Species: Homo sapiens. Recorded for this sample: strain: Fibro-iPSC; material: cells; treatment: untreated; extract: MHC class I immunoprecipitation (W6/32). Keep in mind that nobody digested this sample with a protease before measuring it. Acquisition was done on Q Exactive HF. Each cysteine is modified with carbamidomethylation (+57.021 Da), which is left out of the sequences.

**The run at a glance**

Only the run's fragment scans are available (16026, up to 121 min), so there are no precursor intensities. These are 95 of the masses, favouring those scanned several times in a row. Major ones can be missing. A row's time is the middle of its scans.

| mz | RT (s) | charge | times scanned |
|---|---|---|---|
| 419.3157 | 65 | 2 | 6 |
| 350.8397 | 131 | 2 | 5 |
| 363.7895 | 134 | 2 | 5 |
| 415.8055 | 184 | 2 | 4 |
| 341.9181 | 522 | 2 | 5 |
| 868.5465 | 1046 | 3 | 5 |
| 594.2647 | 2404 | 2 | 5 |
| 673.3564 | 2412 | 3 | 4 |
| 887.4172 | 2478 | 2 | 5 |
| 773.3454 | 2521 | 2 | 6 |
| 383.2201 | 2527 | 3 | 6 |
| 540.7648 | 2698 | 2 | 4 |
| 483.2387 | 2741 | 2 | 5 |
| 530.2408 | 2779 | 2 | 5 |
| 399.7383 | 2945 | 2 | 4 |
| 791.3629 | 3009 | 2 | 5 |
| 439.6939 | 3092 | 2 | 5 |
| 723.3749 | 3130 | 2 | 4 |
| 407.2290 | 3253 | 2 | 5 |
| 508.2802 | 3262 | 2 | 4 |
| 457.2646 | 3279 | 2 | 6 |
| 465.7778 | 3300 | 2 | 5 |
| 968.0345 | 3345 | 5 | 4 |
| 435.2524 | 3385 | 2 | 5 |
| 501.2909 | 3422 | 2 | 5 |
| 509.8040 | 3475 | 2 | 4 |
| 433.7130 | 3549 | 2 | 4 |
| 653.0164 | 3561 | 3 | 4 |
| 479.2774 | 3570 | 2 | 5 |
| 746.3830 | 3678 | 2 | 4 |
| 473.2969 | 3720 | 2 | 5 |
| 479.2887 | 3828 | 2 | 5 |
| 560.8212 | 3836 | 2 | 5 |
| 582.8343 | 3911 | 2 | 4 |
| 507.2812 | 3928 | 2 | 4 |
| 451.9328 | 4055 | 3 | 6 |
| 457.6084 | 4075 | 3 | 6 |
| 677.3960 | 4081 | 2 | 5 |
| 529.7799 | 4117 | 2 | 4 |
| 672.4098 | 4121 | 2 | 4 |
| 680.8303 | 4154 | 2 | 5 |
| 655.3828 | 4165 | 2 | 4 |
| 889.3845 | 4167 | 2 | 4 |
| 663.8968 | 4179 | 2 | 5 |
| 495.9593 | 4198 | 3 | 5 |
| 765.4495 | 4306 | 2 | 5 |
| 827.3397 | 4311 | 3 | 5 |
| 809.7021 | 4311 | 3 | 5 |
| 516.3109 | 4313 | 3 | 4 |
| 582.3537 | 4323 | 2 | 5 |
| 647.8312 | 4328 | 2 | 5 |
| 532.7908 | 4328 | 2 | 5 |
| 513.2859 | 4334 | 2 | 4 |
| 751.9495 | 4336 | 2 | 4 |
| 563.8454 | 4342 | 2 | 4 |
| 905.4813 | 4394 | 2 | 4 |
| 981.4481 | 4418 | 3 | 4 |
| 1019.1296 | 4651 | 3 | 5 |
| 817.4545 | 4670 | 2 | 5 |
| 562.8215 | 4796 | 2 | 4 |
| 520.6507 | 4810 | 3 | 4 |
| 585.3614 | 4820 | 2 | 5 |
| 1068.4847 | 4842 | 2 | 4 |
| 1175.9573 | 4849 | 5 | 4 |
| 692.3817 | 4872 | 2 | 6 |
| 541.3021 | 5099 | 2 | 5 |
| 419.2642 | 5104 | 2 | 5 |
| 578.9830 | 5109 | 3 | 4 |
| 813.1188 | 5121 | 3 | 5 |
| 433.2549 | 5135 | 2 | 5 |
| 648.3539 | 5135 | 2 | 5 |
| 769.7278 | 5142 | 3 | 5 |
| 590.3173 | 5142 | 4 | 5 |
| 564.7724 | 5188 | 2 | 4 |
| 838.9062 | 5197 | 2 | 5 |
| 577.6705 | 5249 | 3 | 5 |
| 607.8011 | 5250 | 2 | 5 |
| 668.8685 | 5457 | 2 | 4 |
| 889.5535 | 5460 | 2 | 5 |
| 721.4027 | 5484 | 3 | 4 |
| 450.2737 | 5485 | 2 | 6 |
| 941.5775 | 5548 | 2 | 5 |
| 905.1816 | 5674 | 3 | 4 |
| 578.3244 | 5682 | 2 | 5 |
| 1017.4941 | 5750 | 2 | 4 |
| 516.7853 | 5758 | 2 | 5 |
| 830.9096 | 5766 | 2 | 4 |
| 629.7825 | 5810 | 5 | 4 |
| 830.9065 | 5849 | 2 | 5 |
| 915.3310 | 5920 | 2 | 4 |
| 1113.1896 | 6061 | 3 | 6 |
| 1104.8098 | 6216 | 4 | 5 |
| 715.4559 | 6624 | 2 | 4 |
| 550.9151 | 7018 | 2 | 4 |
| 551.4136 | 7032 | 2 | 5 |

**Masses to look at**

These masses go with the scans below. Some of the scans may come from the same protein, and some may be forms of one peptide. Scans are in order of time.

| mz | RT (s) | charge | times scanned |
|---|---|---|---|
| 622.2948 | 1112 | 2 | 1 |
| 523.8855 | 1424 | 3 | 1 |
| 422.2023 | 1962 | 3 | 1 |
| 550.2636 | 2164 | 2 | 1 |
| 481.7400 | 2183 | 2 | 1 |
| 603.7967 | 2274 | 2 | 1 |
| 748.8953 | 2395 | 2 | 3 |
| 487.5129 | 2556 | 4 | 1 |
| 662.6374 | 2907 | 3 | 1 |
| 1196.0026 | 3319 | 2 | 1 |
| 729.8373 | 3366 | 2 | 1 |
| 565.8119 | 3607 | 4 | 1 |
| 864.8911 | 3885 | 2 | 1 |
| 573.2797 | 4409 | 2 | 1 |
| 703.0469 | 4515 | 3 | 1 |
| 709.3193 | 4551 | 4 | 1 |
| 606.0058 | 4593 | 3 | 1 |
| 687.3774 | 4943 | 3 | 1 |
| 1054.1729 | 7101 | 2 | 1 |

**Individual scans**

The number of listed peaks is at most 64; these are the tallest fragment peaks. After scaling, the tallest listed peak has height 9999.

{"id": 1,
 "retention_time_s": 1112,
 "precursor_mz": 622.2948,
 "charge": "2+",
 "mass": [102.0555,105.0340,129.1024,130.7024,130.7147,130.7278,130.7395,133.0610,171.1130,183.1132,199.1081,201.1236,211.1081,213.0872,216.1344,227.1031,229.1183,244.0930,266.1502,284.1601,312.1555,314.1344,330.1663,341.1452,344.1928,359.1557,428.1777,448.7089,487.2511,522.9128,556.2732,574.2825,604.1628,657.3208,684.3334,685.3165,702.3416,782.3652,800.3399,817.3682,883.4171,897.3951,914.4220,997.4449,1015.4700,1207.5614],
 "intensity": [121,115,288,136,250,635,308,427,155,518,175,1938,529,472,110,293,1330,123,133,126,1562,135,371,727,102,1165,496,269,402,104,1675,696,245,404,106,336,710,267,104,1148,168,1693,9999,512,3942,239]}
Fragment annotation: 133.0610 [y1]; 359.1557 [y3]; 487.2511 [y4]; 574.2825 [y5]; 702.3416 [y6]; 817.3682 [y7]; 914.4220 [y8]; 1015.4700 [y9]; 229.1183 [b2]; 330.1663 [b3]; 244.0930 [y2-H2O]; 341.1452 [y3-H2O]; 684.3334 [y6-H2O]; 685.3165 [y6-NH3]; 800.3399 [y7-NH3]; 897.3951 [y8-NH3]; 448.7089 [y8-H2O++]; 211.1081 [b2-H2O]; 312.1555 [b3-H2O]; 102.0555 [a1]; 201.1236 [a2]; 171.1130 [internal-TP-CO]; 199.1081 [internal-TP]; 213.0872 [internal-PD]; 216.1344 [internal-SK]; 227.1031 [internal-PE]; 314.1344 [internal-TPD]; 344.1928 [internal-QSK]; 428.1777 [internal-PDQS]; 556.2732 [internal-PDQSK]
Call: EVTPDQSKPEN (prob. 99%)

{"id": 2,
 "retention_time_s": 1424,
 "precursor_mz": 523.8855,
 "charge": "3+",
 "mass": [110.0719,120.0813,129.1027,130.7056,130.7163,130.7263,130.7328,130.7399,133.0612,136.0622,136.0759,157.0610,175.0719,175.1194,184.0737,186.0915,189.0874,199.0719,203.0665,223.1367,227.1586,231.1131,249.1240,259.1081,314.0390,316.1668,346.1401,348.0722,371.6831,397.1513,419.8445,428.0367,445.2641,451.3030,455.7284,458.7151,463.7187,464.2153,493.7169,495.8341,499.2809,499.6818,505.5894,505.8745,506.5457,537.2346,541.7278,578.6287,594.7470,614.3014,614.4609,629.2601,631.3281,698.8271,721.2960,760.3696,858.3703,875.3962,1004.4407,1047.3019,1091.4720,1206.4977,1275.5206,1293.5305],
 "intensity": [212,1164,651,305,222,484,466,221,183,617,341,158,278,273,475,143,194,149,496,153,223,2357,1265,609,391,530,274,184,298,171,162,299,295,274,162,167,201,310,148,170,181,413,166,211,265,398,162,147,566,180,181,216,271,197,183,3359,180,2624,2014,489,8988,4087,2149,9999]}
Fragment annotation: 175.1194 [y1]; 445.2641 [y4]; 223.1367 [y4++]; 631.3281 [y6]; 316.1668 [y6++]; 760.3696 [y7]; 875.3962 [y8]; 1004.4407 [y9]; 1091.4720 [y10]; 1206.4977 [y11]; 1293.5305 [y12]; 614.3014 [y6-NH3]; 371.6831 [y7-H2O++]; 858.3703 [y8-NH3]; 493.7169 [y9-H2O++]; 537.2346 [y10-H2O++]; 594.7470 [y11-H2O++]; 1275.5206 [y12-H2O]; 259.1081 [b2-H2O]; 346.1401 [b3-H2O]; 249.1240 [a2]; 175.0719 [internal-SD-CO]; 203.0665 [internal-SD]; 120.0813 [imm(F)]
Call: EFSDSEDEGEGGRR (prob. 99%)

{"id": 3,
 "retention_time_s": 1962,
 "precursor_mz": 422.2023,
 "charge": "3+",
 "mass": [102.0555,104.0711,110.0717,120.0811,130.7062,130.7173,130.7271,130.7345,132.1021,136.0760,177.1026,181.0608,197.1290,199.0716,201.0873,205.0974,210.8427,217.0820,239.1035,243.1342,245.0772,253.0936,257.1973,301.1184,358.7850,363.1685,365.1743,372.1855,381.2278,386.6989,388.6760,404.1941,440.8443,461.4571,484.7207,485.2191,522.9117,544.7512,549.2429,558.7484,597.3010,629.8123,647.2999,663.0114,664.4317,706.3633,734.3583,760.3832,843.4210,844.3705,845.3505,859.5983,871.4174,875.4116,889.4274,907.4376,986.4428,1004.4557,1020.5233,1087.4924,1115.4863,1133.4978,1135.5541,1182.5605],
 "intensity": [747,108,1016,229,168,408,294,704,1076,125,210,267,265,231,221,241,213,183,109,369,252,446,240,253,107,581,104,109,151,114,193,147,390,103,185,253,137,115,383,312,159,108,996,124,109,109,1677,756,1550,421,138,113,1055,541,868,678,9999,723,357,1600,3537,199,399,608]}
Fragment annotation: 132.1021 [y1]; 907.4376 [y7]; 1020.5233 [y8]; 1135.5541 [y9]; 245.0772 [b2]; 889.4274 [b7]; 1004.4557 [b8]; 1133.4978 [b9]; 243.1342 [y2-H2O]; 597.3010 [b5-H2O]; 734.3583 [b6-H2O]; 871.4174 [b7-H2O]; 986.4428 [b8-H2O]; 1115.4863 [b9-H2O]; 102.0555 [a1]; 217.0820 [a2]; 253.0936 [internal-HD]; 110.0717 [imm(H)]
Call: EDLTRHHDEL (prob. 99%)

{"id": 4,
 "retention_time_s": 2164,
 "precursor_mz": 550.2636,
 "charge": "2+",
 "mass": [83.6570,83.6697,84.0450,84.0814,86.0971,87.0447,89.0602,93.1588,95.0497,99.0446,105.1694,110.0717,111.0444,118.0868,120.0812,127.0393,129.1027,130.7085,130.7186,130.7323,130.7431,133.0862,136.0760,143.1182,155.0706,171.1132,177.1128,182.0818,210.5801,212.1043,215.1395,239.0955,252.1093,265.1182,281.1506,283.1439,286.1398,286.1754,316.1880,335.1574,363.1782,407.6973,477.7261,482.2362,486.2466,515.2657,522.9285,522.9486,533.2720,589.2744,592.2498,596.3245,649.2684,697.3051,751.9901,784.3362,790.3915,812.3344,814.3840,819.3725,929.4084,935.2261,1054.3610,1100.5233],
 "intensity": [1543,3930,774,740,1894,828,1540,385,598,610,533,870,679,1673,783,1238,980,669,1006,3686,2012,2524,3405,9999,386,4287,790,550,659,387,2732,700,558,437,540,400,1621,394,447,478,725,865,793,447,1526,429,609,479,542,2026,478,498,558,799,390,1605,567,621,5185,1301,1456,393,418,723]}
Fragment annotation: 118.0868 [y1]; 281.1506 [y2]; 589.2744 [y5]; 814.3840 [y7]; 407.6973 [y7++]; 929.4084 [y8]; 171.1132 [b2]; 286.1398 [b3]; 819.3725 [b8]; 143.1182 [a2]; 252.1093 [internal-HN]; 363.1782 [internal-PQH]; 697.3051 [internal-PQHNGY]; 84.0450 [imm(Q-NH3)]; 110.0717 [imm(H)]; 136.0760 [imm(Y)]
Call: AVDPQHNGYV (prob. 98%)

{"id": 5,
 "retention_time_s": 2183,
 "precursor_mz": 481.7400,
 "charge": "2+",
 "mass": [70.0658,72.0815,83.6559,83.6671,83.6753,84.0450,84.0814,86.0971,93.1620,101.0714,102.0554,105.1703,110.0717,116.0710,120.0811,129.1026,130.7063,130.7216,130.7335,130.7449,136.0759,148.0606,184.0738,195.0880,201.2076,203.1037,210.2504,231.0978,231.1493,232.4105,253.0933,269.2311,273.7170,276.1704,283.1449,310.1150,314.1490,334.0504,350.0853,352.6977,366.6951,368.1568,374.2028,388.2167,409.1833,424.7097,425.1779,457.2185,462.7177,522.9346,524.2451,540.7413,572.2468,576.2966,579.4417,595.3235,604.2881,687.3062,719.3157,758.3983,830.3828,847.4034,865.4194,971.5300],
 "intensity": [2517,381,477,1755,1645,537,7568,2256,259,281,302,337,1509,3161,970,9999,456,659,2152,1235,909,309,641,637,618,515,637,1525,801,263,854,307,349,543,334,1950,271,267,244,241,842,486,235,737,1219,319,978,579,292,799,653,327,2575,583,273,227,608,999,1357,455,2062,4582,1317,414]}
Fragment annotation: 116.0710 [y1]; 231.0978 [y2]; 368.1568 [y3]; 425.1779 [y4]; 524.2451 [y5]; 687.3062 [y6]; 276.1704 [b2]; 595.3235 [b5]; 366.6951 [b6++]; 847.4034 [b7]; 830.3828 [b7-NH3]; 310.1150 [internal-GHD]; 409.1833 [internal-VGHD]; 457.2185 [internal-YVGH]; 70.0658 [imm(P)]; 72.0815 [imm(V)]; 84.0814 [imm(K-NH3)]; 110.0717 [imm(H)]; 120.0811 [imm(F)]; 136.0759 [imm(Y)]
Call: KFYVGHDP (prob. 99%)

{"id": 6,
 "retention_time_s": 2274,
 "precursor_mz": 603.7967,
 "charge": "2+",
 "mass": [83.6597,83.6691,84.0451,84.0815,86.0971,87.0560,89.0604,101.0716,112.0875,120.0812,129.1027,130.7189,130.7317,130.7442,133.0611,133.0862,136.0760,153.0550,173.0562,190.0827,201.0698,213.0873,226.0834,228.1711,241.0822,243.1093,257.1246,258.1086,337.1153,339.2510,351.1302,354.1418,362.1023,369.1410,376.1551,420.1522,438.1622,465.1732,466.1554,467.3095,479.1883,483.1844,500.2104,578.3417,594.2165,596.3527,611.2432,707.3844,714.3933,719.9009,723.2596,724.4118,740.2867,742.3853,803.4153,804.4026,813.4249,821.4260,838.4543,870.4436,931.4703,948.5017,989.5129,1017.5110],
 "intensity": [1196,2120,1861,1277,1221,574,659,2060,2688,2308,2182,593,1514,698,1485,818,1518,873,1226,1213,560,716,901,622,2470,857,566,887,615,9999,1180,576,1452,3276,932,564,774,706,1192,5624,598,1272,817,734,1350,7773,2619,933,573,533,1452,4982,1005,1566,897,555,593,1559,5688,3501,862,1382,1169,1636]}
Fragment annotation: 133.0611 [y1]; 190.0827 [y2]; 742.3853 [b7]; 813.4249 [b8]; 870.4436 [b9]; 1017.5110 [b10]; 173.0562 [y2-NH3]; 714.3933 [a7]; 989.5129 [a10]; 84.0451 [imm(Q-NH3)]; 86.0971 [imm(L/I)]; 87.0560 [imm(N)]; 101.0716 [imm(Q)]; 112.0875 [imm(R-NH3)]; 120.0812 [imm(F)]
Call: RAITDGQAGFGN (prob. 90%)

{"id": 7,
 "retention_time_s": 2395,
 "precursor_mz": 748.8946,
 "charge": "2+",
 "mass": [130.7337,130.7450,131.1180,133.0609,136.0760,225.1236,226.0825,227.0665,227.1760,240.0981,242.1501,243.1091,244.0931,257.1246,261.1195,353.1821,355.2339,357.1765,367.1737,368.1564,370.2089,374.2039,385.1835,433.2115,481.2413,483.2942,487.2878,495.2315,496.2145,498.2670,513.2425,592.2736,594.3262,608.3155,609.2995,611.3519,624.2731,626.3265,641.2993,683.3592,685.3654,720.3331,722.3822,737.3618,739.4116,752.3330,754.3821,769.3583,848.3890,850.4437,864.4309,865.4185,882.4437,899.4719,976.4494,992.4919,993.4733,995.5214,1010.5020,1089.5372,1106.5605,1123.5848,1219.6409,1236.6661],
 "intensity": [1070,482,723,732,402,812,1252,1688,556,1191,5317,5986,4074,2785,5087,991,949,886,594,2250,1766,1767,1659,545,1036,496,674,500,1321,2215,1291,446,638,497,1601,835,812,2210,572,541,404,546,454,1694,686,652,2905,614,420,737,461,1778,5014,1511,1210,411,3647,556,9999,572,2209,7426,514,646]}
Fragment annotation: 133.0609 [y1]; 261.1195 [y2]; 374.2039 [y3]; 487.2878 [y4]; 242.1501 [b2]; 370.2089 [b3]; 498.2670 [b4]; 626.3265 [b5]; 754.3821 [b6]; 882.4437 [b7]; 1010.5020 [b8]; 1123.5848 [b9]; 1236.6661 [b10]; 243.1091 [y2-H2O]; 244.0931 [y2-NH3]; 357.1765 [y3-NH3]; 225.1236 [b2-NH3]; 353.1821 [b3-NH3]; 481.2413 [b4-NH3]; 608.3155 [b5-H2O]; 609.2995 [b5-NH3]; 737.3618 [b6-NH3]; 864.4309 [b7-H2O]; 865.4185 [b7-NH3]; 992.4919 [b8-H2O]; 993.4733 [b8-NH3]; 1106.5605 [b9-NH3]; 1219.6409 [b10-NH3]; 227.1760 [internal-LL]; 257.1246 [internal-QQ]; 355.2339 [internal-QLL]; 385.1835 [internal-QQQ]; 483.2942 [internal-QQLL]; 513.2425 [internal-QQQQ]
Call: LQQQQQQQLLQN (prob. 95%)

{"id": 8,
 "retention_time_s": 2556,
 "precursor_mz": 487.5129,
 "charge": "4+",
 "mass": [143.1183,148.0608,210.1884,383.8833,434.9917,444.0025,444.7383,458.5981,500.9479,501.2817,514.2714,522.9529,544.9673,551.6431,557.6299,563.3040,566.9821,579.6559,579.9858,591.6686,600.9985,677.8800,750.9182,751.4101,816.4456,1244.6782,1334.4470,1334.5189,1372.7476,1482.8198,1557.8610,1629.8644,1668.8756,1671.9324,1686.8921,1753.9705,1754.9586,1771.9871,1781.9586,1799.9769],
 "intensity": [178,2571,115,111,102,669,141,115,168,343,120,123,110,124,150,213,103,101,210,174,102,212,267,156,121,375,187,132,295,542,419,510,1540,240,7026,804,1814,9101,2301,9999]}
Fragment annotation: 148.0608 [y1]; 444.7383 [b7++]; 501.2817 [b8++]; 1244.6782 [b10]; 750.9182 [b12++]; 500.9479 [b12+++]; 1629.8644 [b13]; 1686.8921 [b14]; 1799.9769 [b15]; 1671.9324 [y14-NH3]; 677.8800 [b11-H2O++]; 1482.8198 [b12-H2O]; 1668.8756 [b14-H2O]; 1781.9586 [b15-H2O]; 1771.9871 [a15]
Call: EERFRVAIKDKQEGIE (prob. 99%)

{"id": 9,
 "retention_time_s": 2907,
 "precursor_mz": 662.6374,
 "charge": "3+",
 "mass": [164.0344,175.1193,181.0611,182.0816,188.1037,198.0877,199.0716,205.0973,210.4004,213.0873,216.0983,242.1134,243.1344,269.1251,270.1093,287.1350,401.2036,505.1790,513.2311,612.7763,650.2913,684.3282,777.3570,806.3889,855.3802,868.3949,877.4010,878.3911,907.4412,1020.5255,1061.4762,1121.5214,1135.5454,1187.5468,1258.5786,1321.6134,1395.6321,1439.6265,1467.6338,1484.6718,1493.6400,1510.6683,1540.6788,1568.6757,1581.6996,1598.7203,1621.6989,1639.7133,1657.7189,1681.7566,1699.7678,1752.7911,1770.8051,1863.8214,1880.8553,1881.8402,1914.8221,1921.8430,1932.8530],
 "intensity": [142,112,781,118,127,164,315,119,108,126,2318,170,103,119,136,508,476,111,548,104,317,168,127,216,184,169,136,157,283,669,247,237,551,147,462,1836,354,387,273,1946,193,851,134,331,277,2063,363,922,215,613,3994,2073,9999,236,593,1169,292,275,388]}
Compared with scan 3, the neutral mass is about 721.31 Da heavier. Shared peaks include scan 3's y7, y8 and y9.
Fragment annotation: 513.2311 [y4]; 650.2913 [y5]; 806.3889 [y6]; 907.4412 [y7]; 1020.5255 [y8]; 1135.5454 [y9]; 1321.6134 [y11]; 1484.6718 [y12]; 1598.7203 [y13]; 1699.7678 [y14]; 1770.8051 [y15]; 216.0983 [b2]; 287.1350 [b3]; 243.1344 [y2-H2O]; 1581.6996 [y13-NH3]; 1681.7566 [y14-H2O]; 1752.7911 [y15-H2O]; 877.4010 [y15-NH3++]; 1880.8553 [y16-H2O]; 1881.8402 [y16-NH3]; 198.0877 [b2-H2O]; 199.0716 [b2-NH3]; 269.1251 [b3-H2O]; 270.1093 [b3-NH3]; 188.1037 [a2]
Call: SQATNYGEDLTRHHDEL (prob. 99%)

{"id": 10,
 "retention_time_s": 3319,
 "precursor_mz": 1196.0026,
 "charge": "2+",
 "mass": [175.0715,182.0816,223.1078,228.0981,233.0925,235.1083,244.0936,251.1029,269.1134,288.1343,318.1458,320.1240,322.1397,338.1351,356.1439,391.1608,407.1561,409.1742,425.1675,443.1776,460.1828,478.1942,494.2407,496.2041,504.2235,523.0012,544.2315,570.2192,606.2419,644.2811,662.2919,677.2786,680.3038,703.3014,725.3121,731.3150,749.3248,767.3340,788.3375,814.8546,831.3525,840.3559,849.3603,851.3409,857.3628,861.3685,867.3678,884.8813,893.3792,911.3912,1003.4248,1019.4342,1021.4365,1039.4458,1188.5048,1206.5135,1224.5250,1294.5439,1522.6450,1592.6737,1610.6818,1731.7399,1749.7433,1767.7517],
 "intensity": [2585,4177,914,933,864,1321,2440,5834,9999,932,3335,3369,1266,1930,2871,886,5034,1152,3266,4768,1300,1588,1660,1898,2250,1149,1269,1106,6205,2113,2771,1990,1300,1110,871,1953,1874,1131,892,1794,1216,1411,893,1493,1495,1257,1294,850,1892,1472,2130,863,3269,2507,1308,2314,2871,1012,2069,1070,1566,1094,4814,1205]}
Fragment annotation: 182.0816 [y1]; 269.1134 [y2]; 356.1439 [y3]; 443.1776 [y4]; 606.2419 [y5]; 677.2786 [y6]; 851.3409 [y8]; 235.1083 [b2]; 680.3038 [b6]; 767.3340 [b7]; 911.3912 [b9]; 1039.4458 [b10]; 1224.5250 [b12]; 251.1029 [y2-H2O]; 338.1351 [y3-H2O]; 425.1675 [y4-H2O]; 318.1458 [b3-H2O]; 504.2235 [b4-H2O]; 662.2919 [b6-H2O]; 749.3248 [b7-H2O]; 893.3792 [b9-H2O]; 1021.4365 [b10-H2O]; 1206.5135 [b12-H2O]; 1294.5439 [b13-NH3]; 1522.6450 [b15-H2O]; 1610.6818 [b16-NH3]; 1767.7517 [b18-H2O]; 175.0715 [internal-SS]; 288.1343 [internal-TW]; 322.1397 [internal-SAY]; 409.1742 [internal-SSAY]
Call: FSTWGTSGSQGQSTQSSAYSSSY (prob. 99%)

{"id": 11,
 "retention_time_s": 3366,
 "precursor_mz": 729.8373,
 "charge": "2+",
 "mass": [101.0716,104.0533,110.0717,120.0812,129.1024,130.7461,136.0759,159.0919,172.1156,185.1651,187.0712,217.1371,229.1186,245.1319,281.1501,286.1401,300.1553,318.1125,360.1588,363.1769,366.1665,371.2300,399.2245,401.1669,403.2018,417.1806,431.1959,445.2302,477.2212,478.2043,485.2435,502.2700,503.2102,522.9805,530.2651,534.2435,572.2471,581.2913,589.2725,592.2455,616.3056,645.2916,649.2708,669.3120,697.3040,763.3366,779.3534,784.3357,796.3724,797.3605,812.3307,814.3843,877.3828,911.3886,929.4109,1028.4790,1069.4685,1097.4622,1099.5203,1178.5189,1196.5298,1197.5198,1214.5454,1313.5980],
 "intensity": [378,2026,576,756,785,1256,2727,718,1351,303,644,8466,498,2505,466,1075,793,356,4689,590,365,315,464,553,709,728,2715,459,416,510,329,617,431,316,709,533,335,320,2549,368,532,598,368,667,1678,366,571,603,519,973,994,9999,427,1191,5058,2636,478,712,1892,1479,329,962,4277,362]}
Compared with scan 4, the neutral mass is about 359.15 Da heavier. Shared peaks include that scan's y2, y5, y7 and y8. Shifted by that mass: scan 4's b2 to 530.2651 (b5 here), b3 to 645.2916 (b6 here), b8 to 1178.5189 (b11 here).
Fragment annotation: 281.1501 [y2]; 589.2725 [y5]; 814.3843 [y7]; 929.4109 [y8]; 1028.4790 [y9]; 1099.5203 [y10]; 1214.5454 [y11]; 245.1319 [b2]; 360.1588 [b3]; 431.1959 [b4]; 530.2651 [b5]; 645.2916 [b6]; 1178.5189 [b11]; 572.2471 [y5-NH3]; 797.3605 [y7-NH3]; 1196.5298 [y11-H2O]; 1197.5198 [y11-NH3]; 217.1371 [a2]; 403.2018 [a4]; 502.2700 [a5]; 187.0712 [internal-DA]; 229.1186 [internal-LD]; 286.1401 [internal-DAV]; 300.1553 [internal-LDA]; 363.1769 [internal-PQH]; 399.2245 [internal-LDAV]; 401.1669 [internal-DAVD]; 477.2212 [internal-PQHN]; 478.2043 [internal-DPQH]; 534.2435 [internal-PQHNG]; 697.3040 [internal-PQHNGY]; 101.0716 [imm(Q)]; 104.0533 [imm(M)]; 110.0717 [imm(H)]; 136.0759 [imm(Y)]
Call: MLDAVDPQHNGYV (prob. 99%)

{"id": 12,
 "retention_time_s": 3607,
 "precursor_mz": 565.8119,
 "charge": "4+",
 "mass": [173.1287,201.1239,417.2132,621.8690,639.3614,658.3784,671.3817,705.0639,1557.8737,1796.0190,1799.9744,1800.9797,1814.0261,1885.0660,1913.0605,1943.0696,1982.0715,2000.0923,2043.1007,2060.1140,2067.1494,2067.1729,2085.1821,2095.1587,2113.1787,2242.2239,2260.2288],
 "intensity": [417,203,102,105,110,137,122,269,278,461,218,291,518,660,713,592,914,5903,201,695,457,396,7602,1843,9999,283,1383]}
Relative to scan 8, the neutral mass is about 313.20 Da heavier. Moved by the same mass: that scan's b10 to 1557.8737 (b13 here), b13 to 1943.0696 (b16 here), b14 to 2000.0923 (b17 here), b15 to 2113.1787 (b18 here).
Fragment annotation: 2060.1140 [y17]; 201.1239 [b2]; 1557.8737 [b13]; 1814.0261 [b15]; 1943.0696 [b16]; 2000.0923 [b17]; 2113.1787 [b18]; 705.0639 [b18+++]; 1799.9744 [y15-H2O]; 2043.1007 [y17-NH3]; 1796.0190 [b15-H2O]; 1982.0715 [b17-H2O]; 2095.1587 [b18-H2O]; 173.1287 [a2]; 2085.1821 [a18]; 2260.2288 [parent]; 1800.9797 [y15-H2O M+1]
Call: SLLEERFRVAIKDKQEGIE (prob. 90%)

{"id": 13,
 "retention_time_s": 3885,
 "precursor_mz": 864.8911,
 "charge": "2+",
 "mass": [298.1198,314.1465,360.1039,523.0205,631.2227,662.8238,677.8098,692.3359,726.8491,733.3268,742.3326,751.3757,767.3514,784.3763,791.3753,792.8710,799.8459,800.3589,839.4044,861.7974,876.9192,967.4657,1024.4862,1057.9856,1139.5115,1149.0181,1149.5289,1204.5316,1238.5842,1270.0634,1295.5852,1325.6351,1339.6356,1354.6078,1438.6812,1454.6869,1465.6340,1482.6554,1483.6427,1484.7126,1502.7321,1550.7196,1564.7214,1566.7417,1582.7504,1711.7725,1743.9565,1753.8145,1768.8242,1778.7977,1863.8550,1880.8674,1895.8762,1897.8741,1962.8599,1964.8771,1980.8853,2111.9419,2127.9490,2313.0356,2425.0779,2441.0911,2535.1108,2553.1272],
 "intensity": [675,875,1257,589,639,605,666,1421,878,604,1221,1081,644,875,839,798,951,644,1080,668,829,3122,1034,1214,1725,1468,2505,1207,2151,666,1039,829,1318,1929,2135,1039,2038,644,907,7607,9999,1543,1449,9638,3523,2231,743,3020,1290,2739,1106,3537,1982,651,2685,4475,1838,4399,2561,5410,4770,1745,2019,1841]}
Fragment annotation: 692.3359 [b6]; 839.4044 [b7]; 967.4657 [b8]; 1024.4862 [b9]; 1139.5115 [b10]; 1238.5842 [b11]; 1482.6554 [b13]; 1465.6340 [b13-NH3]
Call: GYDVTRFQGDVDEDL (prob. 90%)

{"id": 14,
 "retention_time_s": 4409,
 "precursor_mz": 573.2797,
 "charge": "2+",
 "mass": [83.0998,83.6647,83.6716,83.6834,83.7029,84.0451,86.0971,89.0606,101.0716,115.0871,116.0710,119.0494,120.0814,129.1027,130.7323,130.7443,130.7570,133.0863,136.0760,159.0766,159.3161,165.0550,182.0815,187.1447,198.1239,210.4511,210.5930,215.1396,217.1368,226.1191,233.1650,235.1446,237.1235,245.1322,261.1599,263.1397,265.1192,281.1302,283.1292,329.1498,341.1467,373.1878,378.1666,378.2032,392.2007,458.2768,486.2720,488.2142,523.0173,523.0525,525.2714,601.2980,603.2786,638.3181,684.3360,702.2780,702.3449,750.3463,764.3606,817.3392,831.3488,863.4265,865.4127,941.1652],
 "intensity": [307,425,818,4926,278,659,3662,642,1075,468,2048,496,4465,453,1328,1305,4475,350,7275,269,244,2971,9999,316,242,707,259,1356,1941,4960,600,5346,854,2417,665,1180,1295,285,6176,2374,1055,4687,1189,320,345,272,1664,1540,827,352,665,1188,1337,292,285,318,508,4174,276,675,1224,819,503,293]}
Fragment annotation: 182.0815 [y1]; 283.1292 [y2]; 263.1397 [b2]; 378.1666 [b3]; 603.2786 [b5]; 750.3463 [b6]; 863.4265 [b7]; 265.1192 [y2-H2O]; 378.2032 [y3-H2O]; 525.2714 [y4-H2O]; 865.4127 [y7-H2O]; 245.1322 [b2-H2O]; 235.1446 [a2]; 187.1447 [internal-LT-CO]; 198.1239 [internal-PQ-CO]; 215.1396 [internal-LT]; 226.1191 [internal-PQ]; 233.1650 [internal-FL-CO]; 261.1599 [internal-FL]; 341.1467 [internal-DPQ]; 373.1878 [internal-PQF]; 486.2720 [internal-PQFL]; 488.2142 [internal-DPQF]; 84.0451 [imm(Q-NH3)]; 86.0971 [imm(L/I)]; 101.0716 [imm(Q)]; 120.0814 [imm(F)]; 136.0760 [imm(Y)]
Call: YVDPQFLTY (prob. 95%)

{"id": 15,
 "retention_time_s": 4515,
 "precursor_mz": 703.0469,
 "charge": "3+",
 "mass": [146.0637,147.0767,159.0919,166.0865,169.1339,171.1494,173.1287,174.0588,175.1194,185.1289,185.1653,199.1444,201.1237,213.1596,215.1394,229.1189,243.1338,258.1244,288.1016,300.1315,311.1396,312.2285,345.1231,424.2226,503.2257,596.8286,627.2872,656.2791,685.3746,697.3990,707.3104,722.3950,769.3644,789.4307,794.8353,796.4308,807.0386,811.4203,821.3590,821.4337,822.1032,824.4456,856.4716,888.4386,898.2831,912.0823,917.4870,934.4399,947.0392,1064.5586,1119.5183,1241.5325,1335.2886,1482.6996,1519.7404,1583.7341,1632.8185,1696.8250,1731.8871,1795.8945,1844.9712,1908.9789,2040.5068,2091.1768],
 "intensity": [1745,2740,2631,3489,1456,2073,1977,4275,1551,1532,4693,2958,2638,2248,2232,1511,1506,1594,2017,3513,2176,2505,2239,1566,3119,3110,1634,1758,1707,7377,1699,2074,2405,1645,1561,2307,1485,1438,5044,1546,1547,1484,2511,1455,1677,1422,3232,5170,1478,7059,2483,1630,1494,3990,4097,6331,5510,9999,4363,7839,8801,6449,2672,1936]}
Fragment annotation: nothing assigned
Call: unassigned

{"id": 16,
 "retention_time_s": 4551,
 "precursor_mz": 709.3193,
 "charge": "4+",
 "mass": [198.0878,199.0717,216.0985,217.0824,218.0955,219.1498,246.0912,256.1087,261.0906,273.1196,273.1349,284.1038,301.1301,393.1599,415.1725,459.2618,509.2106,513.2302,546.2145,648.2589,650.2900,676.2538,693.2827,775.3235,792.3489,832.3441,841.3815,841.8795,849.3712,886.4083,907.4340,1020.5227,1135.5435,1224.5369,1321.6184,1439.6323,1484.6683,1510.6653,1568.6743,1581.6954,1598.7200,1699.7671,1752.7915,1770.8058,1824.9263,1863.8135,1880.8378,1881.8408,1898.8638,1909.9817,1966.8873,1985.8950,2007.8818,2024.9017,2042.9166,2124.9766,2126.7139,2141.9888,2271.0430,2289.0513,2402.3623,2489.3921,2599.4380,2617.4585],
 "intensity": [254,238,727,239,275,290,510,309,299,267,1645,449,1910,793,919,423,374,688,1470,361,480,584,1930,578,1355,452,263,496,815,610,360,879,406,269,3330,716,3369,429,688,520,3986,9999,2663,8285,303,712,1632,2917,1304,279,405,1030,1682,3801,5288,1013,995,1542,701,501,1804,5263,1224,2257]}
Relative to scan 9, this peptide measures about 848.36 Da heavier. Recurring here: scan 9's y7, y8, y9, y11, y12, y13, y14 and y15.
Fragment annotation: 513.2302 [y4]; 650.2900 [y5]; 907.4340 [y7]; 1020.5227 [y8]; 1135.5435 [y9]; 1321.6184 [y11]; 1484.6683 [y12]; 1598.7200 [y13]; 1699.7671 [y14]; 1770.8058 [y15]; 1898.8638 [y16]; 1985.8950 [y17]; 2042.9166 [y18]; 2141.9888 [y19]; 2289.0513 [y20]; 301.1301 [b2]; 415.1725 [b3]; 546.2145 [b4]; 693.2827 [b5]; 792.3489 [b6]; 849.3712 [b7]; 1581.6954 [y13-NH3]; 841.3815 [y14-H2O++]; 841.8795 [y14-NH3++]; 1752.7915 [y15-H2O]; 1880.8378 [y16-H2O]; 1881.8408 [y16-NH3]; 2024.9017 [y18-H2O]; 2124.9766 [y19-NH3]; 2271.0430 [y20-H2O]; 284.1038 [b2-NH3]; 676.2538 [b5-NH3]; 775.3235 [b6-NH3]; 832.3441 [b7-NH3]; 273.1349 [a2]; 198.0878 [internal-SQ-H2O]; 216.0985 [internal-SQ]; 218.0955 [internal-NM-CO]; 246.0912 [internal-NM]; 273.1196 [internal-GSQ]; 393.1599 [internal-NMF]
Call: NWNMFVGSQATNYGEDLTRHHDEL (prob. 99%)

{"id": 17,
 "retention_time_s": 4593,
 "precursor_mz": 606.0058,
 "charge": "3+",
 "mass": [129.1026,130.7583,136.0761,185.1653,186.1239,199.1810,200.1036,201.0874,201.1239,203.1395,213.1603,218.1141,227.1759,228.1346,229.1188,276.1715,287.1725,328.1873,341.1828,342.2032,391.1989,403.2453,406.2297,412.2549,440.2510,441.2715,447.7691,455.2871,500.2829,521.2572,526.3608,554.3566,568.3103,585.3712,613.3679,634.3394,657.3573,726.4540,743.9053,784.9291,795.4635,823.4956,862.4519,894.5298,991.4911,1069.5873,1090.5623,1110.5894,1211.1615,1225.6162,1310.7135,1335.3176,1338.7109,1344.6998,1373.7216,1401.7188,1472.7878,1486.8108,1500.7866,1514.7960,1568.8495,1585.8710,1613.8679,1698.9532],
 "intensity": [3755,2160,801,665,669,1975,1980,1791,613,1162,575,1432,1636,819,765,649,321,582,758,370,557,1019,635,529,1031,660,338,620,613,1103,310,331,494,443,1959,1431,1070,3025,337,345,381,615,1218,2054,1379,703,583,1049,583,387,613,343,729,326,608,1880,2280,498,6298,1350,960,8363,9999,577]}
Fragment annotation: 406.2297 [y4]; 521.2572 [y5]; 634.3394 [y6]; 862.4519 [y8]; 991.4911 [y9]; 1090.5623 [y10]; 287.1725 [b3]; 500.2829 [b5]; 613.3679 [b6]; 726.4540 [b7]; 1069.5873 [b10]; 1568.8495 [b15]; 784.9291 [b15++]; 585.3712 [a6]
Call: TGKNVLIVEDIIDTGKT (prob. 99%)

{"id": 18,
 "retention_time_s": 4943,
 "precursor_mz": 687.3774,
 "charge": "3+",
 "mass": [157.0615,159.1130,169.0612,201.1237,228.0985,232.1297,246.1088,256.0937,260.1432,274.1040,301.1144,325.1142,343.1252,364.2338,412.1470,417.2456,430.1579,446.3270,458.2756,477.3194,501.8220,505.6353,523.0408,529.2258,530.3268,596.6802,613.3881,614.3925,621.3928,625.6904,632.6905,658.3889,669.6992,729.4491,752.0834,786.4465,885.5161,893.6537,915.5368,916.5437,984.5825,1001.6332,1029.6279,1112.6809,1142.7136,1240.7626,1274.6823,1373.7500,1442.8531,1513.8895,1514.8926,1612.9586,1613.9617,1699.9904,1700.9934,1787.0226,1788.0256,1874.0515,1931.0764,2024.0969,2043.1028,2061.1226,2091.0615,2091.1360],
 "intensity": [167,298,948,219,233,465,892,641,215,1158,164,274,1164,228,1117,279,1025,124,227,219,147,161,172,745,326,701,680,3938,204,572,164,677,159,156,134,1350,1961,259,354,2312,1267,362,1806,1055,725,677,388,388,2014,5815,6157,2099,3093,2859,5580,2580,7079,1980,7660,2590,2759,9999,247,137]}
Fragment annotation: 417.2456 [y3]; 530.3268 [y4]; 658.3889 [y5]; 786.4465 [y6]; 885.5161 [y7]; 984.5825 [y8]; 1112.6809 [y9]; 1442.8531 [y12]; 1513.8895 [y13]; 1612.9586 [y14]; 1699.9904 [y15]; 1787.0226 [y16]; 1874.0515 [y17]; 1931.0764 [y18]; 274.1040 [b3]; 1274.6823 [b13]; 169.0612 [b2-H2O]; 256.0937 [b3-H2O]; 343.1252 [b4-H2O]; 430.1579 [b5-H2O]; 529.2258 [b6-H2O]; 246.1088 [a3]; 260.1432 [internal-MK]; 1514.8926 [y13 M+1]; 1613.9617 [y14 M+1]; 1700.9934 [y15 M+1]
Call: [Acetyl]-SGSSSVAAMKKVVQQLRLE (prob. 99%)

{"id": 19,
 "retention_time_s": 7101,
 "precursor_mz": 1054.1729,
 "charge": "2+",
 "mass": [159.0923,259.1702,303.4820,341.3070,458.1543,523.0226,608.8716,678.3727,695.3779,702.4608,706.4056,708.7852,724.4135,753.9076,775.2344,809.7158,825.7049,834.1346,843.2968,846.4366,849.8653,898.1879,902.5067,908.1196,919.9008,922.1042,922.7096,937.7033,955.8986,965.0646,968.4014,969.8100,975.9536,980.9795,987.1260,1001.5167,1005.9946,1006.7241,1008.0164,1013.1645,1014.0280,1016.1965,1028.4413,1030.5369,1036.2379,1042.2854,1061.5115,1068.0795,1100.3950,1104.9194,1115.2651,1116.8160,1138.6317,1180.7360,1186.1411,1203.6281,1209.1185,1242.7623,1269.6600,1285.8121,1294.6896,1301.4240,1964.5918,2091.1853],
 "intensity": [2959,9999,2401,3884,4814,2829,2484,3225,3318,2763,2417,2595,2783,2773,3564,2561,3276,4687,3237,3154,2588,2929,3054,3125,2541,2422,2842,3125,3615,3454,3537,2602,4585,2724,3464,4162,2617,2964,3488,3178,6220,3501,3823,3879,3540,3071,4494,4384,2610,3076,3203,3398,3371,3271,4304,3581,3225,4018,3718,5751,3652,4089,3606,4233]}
Fragment annotation: nothing assigned
Call: unidentified

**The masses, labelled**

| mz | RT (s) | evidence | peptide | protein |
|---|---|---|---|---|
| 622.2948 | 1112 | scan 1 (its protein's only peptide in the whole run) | EVTPDQSKPEN | OIP5 (rests on one peptide) |
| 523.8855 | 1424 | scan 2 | EFSDSEDEGEGGRR | HDAC2 |
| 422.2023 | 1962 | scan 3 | EDLTRHHDEL | RCN3 |
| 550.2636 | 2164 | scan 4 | AVDPQHNGYV | SIK2 |
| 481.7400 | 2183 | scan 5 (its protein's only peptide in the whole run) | KFYVGHDP | NDUFA6 (rests on one peptide) |
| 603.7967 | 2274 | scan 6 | RAITDGQAGFGN | YTHDF3 |
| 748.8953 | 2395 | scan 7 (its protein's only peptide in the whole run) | LQQQQQQQLLQN | TNRC6B (rests on one peptide) |
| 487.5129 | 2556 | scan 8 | EERFRVAIKDKQEGIE | POLR2J |
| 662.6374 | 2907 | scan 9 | SQATNYGEDLTRHHDEL | RCN3 |
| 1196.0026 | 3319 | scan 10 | FSTWGTSGSQGQSTQSSAYSSSY | YTHDF3 |
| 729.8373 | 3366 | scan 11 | MLDAVDPQHNGYV | SIK2 |
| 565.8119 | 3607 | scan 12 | SLLEERFRVAIKDKQEGIE | POLR2J |
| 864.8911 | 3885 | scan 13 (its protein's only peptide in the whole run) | GYDVTRFQGDVDEDL | RNF41 (rests on one peptide) |
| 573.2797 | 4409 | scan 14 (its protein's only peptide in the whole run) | YVDPQFLTY | PJA1 (or a close relative) (rests on one peptide) |
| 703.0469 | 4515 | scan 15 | unknown | - |
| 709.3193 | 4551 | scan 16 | NWNMFVGSQATNYGEDLTRHHDEL | RCN3 |
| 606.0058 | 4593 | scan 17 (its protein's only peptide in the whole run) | TGKNVLIVEDIIDTGKT | HPRT1 (rests on one peptide) |
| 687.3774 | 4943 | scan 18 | [Acetyl]-SGSSSVAAMKKVVQQLRLE | GNG5 |
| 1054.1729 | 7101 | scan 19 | unknown | - |

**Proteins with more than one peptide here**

- Scans 3, 9 and 16: 3 peptides of Reticulocalbin-3 (RCN3, Q96D15). These scans cover residues 305-328 of its 328 residues.
- Scans 4 and 11: 2 peptides of Serine/threonine-protein kinase SIK2 (SIK2, Q9H0K1). These scans cover residues 911-923 of its 926 residues.
- Scans 6 and 10: 2 peptides of YTH domain-containing family protein 3 (YTHDF3, Q7Z739). These scans cover residues 133-155 and 164-175 of its 585 residues.
- Scans 8 and 12: 2 peptides of DNA-directed RNA polymerase II subunit RPB11-a (POLR2J, P52435). These scans cover residues 99-117 of its 117 residues.